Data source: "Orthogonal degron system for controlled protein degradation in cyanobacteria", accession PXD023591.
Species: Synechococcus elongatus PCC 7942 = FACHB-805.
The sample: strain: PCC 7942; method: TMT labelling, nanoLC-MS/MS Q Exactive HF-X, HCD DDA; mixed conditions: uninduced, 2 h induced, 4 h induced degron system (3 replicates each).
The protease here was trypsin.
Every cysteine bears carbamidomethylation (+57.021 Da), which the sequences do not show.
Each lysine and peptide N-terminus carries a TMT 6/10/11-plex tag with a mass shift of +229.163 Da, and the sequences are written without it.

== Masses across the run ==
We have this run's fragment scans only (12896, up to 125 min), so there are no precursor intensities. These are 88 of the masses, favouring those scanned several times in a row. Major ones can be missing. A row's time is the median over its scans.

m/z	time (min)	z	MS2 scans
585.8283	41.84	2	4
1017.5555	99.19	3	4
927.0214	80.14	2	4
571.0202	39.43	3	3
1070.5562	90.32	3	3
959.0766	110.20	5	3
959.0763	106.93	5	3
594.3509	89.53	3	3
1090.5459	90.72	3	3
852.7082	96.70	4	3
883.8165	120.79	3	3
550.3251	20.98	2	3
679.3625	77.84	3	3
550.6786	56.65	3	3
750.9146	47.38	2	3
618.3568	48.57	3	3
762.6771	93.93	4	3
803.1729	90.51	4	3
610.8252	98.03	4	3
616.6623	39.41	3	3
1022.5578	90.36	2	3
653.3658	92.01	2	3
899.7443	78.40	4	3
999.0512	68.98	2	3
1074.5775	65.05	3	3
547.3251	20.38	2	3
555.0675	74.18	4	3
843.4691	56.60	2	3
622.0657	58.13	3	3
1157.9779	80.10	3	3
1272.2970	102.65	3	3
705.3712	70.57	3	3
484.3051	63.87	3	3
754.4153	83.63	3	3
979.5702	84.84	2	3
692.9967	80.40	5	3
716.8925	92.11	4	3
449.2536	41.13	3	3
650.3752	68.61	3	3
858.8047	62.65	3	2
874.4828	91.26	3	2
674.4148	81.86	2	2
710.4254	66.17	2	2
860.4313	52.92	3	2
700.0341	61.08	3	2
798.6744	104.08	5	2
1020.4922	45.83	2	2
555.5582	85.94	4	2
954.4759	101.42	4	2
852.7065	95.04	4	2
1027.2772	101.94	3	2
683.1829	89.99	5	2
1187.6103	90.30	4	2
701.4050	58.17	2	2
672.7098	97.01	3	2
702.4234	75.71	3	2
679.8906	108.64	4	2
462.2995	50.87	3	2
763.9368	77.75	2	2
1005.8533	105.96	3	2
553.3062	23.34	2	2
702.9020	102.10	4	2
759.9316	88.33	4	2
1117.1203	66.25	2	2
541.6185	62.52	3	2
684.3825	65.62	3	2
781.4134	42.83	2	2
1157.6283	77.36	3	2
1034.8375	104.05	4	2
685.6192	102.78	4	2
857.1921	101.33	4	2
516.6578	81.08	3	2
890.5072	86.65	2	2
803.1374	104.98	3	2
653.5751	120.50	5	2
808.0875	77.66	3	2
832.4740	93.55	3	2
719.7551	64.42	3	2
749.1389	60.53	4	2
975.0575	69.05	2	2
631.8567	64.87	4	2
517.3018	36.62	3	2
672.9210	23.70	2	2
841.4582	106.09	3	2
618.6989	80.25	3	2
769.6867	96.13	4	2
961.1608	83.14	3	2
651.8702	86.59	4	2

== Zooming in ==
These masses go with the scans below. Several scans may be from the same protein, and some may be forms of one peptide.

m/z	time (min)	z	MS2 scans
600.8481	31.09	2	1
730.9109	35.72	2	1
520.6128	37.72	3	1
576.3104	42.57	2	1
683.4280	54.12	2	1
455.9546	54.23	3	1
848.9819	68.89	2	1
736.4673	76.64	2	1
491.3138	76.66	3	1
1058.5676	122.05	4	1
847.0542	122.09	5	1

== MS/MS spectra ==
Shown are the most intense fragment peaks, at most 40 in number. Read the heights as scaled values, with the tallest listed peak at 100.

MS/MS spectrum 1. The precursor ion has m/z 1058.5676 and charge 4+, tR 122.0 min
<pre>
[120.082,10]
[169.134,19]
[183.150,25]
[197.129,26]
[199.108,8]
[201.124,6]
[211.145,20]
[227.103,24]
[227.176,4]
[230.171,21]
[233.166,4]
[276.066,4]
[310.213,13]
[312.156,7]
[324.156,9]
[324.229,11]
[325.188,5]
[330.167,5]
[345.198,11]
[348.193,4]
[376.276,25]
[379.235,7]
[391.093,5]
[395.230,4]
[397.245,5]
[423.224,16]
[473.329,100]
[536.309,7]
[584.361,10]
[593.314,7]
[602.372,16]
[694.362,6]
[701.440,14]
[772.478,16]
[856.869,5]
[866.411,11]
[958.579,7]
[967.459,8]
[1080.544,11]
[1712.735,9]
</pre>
ID: DTFTGDTLCDDQNPIILESLFIPEPVISVAVEPK
Confidence: highly likely, 90%
Competing matches: n/a
Source protein: Elongation factor G (fusA, Q31PV4)
Matched peaks:
120.082	Imm-F
169.134	PV-CO internal
183.150	PI-CO internal
197.129	PV internal
199.108	PE-CO internal
201.124	SL internal
211.145	PI internal
227.103	PE internal
227.176	II internal
230.171	intact tag
276.066	CD internal
310.213	PVI internal
312.156	DTL-H2O internal
324.156	PEP internal
324.229	PII internal
325.188	NPI internal
330.167	DTL internal
345.198	b1
348.193	SLF internal
376.276	y1
391.093	CDD internal
397.245	PVIS internal
423.224	PEPV internal
473.329	y2
536.309	PEPVI internal
584.361	y3-H2O
593.314	b3
602.372	y3
694.362	b4
701.440	y4
772.478	y5
866.411	b6
958.579	y7
967.459	b7
1080.544	b8
1712.735	b13

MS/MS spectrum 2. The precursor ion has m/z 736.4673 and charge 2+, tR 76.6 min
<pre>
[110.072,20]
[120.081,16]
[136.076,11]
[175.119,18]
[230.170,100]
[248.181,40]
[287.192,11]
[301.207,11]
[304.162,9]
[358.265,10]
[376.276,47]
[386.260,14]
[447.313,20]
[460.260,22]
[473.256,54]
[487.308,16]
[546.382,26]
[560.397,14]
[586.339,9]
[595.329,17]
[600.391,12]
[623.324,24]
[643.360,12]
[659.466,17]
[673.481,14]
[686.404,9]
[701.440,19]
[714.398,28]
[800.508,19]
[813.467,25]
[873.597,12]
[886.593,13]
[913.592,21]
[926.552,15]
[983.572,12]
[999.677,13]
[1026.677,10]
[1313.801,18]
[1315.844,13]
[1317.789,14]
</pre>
ID: AGDLGAVLGLK
Confidence: almost certain, 99%
Competing matches: n/a
Source protein: Elongation factor G (fusA, Q31PV4)
Matched peaks:
230.170	intact tag
301.207	b1
358.265	y1-H2O
376.276	y1
473.256	b3
546.382	y3
586.339	b4
643.360	b5
659.466	y4
686.404	a6
714.398	b6
813.467	b7
886.593	y7
926.552	b8
983.572	b9
999.677	y8
Probably mixed in: GVTITVLLAK [z=2] - b2 386.260, y2 447.313, b3 487.308, y3 560.397, b4 600.391, y4 673.481, b5 701.440, b6 800.508, y6 873.597, b7 913.592, b8 1026.677

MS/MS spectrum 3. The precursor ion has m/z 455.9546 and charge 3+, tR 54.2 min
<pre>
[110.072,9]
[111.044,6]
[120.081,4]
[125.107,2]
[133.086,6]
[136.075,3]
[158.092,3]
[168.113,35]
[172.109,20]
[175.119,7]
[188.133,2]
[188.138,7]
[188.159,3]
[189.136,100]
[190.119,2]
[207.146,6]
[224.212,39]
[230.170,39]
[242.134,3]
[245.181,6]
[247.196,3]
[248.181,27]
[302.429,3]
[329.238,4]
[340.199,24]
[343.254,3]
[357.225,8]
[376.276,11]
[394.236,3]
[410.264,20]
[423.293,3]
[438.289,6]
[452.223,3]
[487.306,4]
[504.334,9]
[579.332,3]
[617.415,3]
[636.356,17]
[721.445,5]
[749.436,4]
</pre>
ID: VYSGILQK
Confidence: highly likely, 90%
Competing matches: n/a
Source protein: Elongation factor G (fusA, Q31PV4)
Matched peaks:
136.075	Imm-Y
230.170	intact tag
329.238	b1
376.276	y1
487.306	y2-NH3
504.334	y2
579.332	b3
617.415	y3
636.356	b4
721.445	a5
749.436	b5

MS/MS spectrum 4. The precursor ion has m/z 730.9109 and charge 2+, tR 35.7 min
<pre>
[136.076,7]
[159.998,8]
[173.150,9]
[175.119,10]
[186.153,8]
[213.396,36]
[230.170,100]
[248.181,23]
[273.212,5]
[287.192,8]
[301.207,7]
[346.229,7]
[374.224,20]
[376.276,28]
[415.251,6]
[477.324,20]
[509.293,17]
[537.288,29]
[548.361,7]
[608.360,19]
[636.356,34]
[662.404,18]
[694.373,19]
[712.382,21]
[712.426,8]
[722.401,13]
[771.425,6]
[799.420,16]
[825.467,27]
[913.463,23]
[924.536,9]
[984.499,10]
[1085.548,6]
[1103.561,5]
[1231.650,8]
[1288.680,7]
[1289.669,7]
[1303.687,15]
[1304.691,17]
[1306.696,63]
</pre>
ID: GSYVYNATK
Confidence: almost certain, 99%
Competing matches: n/a
Source protein: Elongation factor G (fusA, Q31PV4)
Matched peaks:
136.076	Imm-Y
230.170	intact tag
287.192	b1
346.229	a2
374.224	b2
376.276	y1
477.324	y2
509.293	a3
537.288	b3
548.361	y3
608.360	a4
636.356	b4
662.404	y4
722.401	prec-NH3²⁺
771.425	a5
799.420	b5
825.467	y5
913.463	b6
924.536	y6
984.499	b7
1085.548	b8

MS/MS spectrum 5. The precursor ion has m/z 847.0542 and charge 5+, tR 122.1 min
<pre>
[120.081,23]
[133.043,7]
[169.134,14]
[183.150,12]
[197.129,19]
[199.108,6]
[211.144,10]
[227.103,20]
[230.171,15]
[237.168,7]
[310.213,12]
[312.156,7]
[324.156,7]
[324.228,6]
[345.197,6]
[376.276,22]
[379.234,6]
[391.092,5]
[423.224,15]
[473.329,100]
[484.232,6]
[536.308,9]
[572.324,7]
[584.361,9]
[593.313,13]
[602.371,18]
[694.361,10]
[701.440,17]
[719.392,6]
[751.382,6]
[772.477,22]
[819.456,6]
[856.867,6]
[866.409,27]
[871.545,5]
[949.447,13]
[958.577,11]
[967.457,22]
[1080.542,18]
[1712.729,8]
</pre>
Same neutral mass as scan 1, in a different charge state and at about the same time. The peaks in common include that scan's b8, b13, y1, y2, y3, y4, y5 and y7.
ID: DTFTGDTLCDDQNPIILESLFIPEPVISVAVEPK
Confidence: highly likely, 90%
Competing matches: n/a
Source protein: Elongation factor G (fusA, Q31PV4)
Matched peaks:
120.081	Imm-F
133.043	Imm-C(cam)
169.134	PV-CO internal
183.150	PI-CO internal
197.129	PV internal
199.108	PE-CO internal
211.144	PI internal
227.103	PE internal
230.171	intact tag
237.168	y2²⁺
310.213	PVI internal
324.156	PEP internal
324.228	PII internal
345.197	b1
376.276	y1
391.092	CDD internal
423.224	PEPV internal
473.329	y2
536.308	PEPVI internal
584.361	y3-H2O
593.313	b3
602.371	y3
694.361	b4
701.440	y4
751.382	b5
772.477	y5
866.409	b6
871.545	y6
949.447	b7-H2O
958.577	y7
967.457	b7
1080.542	b8
1712.729	b13

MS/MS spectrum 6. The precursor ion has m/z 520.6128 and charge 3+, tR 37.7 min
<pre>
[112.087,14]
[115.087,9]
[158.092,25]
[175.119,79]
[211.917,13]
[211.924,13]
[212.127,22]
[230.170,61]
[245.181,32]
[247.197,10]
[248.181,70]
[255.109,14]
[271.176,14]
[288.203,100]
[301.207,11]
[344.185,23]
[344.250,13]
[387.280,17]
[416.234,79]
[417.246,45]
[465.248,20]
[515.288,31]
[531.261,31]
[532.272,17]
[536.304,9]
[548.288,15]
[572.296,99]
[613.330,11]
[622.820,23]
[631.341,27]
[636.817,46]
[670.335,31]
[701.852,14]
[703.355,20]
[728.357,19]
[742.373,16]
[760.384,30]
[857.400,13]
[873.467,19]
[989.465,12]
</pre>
ID: ADDRIEVDELR
Confidence: almost certain, 99%
Competing matches: n/a
Source protein: Elongation factor G (fusA, Q31PV4)
Matched peaks:
112.087	Imm-R-NH3
158.092	y1-NH3
175.119	y1
230.170	intact tag
271.176	y2-NH3
288.203	y2
301.207	b1
344.185	b4²⁺
416.234	b2
417.246	y3
465.248	b6²⁺
515.288	y8²⁺
531.261	b3
532.272	y4
572.296	b8²⁺
613.330	y5-H2O
631.341	y5
636.817	b9²⁺
670.335	b4-NH3
742.373	y6-H2O
760.384	y6
873.467	y7

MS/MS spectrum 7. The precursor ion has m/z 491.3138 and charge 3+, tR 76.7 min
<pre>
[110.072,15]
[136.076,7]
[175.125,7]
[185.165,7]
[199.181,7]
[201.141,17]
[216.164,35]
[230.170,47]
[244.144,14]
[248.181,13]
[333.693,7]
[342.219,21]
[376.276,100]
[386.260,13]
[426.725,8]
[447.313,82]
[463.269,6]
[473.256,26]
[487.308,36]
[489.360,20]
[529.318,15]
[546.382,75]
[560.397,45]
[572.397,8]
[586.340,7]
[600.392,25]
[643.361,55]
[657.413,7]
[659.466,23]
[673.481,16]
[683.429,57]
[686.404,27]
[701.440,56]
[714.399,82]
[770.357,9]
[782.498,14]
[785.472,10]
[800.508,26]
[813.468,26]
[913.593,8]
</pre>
Same neutral mass as scan 2, in a different charge state and at about the same time. The peaks in common include that scan's b3, b4, b5, b6, b7, y1, y3 and y4.
ID: AGDLGAVLGLK
Confidence: almost certain, 99%
Competing matches: n/a
Source protein: Elongation factor G (fusA, Q31PV4)
Matched peaks:
230.170	intact tag
376.276	y1
473.256	b3
489.360	y2
546.382	y3
586.340	b4
643.361	b5
659.466	y4
686.404	a6
714.399	b6
785.472	a7
813.468	b7
Probably mixed in: GVTITVLLAK [z=3] - b2 386.260, y2 447.313, b3 487.308, y3 560.397, b4 600.392, y4 673.481, b5 701.440, b6 800.508, b7 913.593

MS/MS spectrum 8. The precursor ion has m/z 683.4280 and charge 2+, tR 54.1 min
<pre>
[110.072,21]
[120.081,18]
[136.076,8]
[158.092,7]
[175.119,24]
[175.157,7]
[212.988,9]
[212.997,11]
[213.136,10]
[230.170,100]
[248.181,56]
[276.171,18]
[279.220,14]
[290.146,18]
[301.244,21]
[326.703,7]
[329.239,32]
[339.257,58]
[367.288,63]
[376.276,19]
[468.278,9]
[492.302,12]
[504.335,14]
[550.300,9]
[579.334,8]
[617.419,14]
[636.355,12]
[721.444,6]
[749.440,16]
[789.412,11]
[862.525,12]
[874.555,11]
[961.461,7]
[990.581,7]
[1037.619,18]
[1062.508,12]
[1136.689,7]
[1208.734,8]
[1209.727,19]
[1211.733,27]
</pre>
Same neutral mass as scan 3, in a different charge state and at about the same time. Recurring here: scan 3's b1, b3, b4, b5, y1, y2 and y3.
ID: VYSGILQK
Confidence: almost certain, 99%
Competing matches: n/a
Source protein: Elongation factor G (fusA, Q31PV4)
Matched peaks:
136.076	Imm-Y
230.170	intact tag
301.244	a1
329.239	b1
376.276	y1
492.302	b2
504.335	y2
579.334	b3
617.419	y3
636.355	b4
721.444	a5
749.440	b5
862.525	b6
874.555	y6
990.581	b7
1037.619	y7

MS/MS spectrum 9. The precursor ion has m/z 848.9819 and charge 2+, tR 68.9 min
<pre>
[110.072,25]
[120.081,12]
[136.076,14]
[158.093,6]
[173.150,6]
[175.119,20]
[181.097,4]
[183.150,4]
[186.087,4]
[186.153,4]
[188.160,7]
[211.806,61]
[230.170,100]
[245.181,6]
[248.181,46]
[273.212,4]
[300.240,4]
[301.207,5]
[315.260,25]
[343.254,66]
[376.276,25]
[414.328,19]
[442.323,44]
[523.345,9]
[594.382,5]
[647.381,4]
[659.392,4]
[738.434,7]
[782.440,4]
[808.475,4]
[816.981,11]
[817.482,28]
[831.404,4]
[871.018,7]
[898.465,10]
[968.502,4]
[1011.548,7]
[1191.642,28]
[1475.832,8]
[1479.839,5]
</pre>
ID: LVPM(+15.99)LCGSAFK
Confidence: almost certain, 99%
Competing matches: n/a
Source protein: Elongation factor G (fusA, Q31PV4)
Matched peaks:
120.081	Imm-F
230.170	intact tag
315.260	a1
343.254	b1
376.276	y1
414.328	a2
442.323	b2
523.345	y2
594.382	y3
738.434	y5
816.981	prec-CH4SO²⁺
898.465	y6
1011.548	y7
1191.642	y9-CH4SO

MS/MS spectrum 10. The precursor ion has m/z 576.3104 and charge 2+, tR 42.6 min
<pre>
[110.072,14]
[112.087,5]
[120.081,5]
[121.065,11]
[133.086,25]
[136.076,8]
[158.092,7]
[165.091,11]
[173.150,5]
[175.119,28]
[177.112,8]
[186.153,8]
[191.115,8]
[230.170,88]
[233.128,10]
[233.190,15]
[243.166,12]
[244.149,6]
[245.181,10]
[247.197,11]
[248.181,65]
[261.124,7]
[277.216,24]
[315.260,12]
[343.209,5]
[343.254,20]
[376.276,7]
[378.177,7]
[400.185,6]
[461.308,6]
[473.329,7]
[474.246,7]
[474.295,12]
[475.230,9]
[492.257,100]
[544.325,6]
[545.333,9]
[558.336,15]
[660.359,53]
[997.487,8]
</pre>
ID: IMADPYGR
Confidence: almost certain, 99%
Competing matches: n/a
Source protein: Elongation factor G (fusA, Q31PV4)
Matched peaks:
112.087	Imm-R-NH3
136.076	Imm-Y
158.092	y1-NH3
175.119	y1
230.170	intact tag
315.260	a1
343.254	b1
378.177	y3-NH3
474.246	y4-H2O
474.295	b2
475.230	y4-NH3
492.257	y4
545.333	b3
660.359	b4

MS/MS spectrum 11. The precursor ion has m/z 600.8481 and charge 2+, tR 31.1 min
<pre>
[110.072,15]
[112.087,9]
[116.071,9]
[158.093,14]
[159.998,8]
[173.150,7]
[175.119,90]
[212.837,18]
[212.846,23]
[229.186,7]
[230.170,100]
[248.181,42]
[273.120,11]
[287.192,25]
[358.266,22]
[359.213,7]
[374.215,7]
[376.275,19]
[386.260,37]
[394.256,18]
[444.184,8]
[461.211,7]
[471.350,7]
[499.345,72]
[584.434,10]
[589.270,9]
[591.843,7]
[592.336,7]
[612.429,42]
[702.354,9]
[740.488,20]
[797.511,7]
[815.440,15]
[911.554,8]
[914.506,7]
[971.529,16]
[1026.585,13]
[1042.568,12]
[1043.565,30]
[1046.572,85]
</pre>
ID: GVLIQGNDR
Confidence: almost certain, 99%
Competing matches: n/a
Source protein: Elongation factor G (fusA, Q31PV4)
Matched peaks:
112.087	Imm-R-NH3
158.093	y1-NH3
175.119	y1
230.170	intact tag
273.120	y2-NH3
287.192	b1
358.266	a2
386.260	b2
444.184	y4-NH3
461.211	y4
471.350	a3
499.345	b3
584.434	a4
589.270	y5
591.843	prec-H2O²⁺
592.336	prec-NH3²⁺
612.429	b4
702.354	y6
740.488	b5
797.511	b6
815.440	y7
911.554	b7
914.506	y8
1026.585	b8

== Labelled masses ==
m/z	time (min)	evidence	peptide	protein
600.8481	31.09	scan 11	GVLIQGNDR	fusA
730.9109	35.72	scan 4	GSYVYNATK	fusA
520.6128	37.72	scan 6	ADDRIEVDELR	fusA
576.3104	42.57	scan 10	IMADPYGR	fusA
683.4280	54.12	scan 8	VYSGILQK	fusA
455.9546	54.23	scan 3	VYSGILQK	fusA
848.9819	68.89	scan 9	LVPM(+15.99)LCGSAFK	fusA
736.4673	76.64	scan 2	AGDLGAVLGLK	fusA
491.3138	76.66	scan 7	AGDLGAVLGLK	fusA
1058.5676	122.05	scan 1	DTFTGDTLCDDQNPIILESLFIPEPVISVAVEPK	fusA
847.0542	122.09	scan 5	DTFTGDTLCDDQNPIILESLFIPEPVISVAVEPK	fusA

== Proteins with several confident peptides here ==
- Scans 1, 2, 3, 4, 5, 6, 7, 8, 9, 10 and 11: 8 peptides of Elongation factor G (fusA, Q31PV4). These scans cover residues 247-266, 317-324, 330-346 and 360-415 of its 694 residues.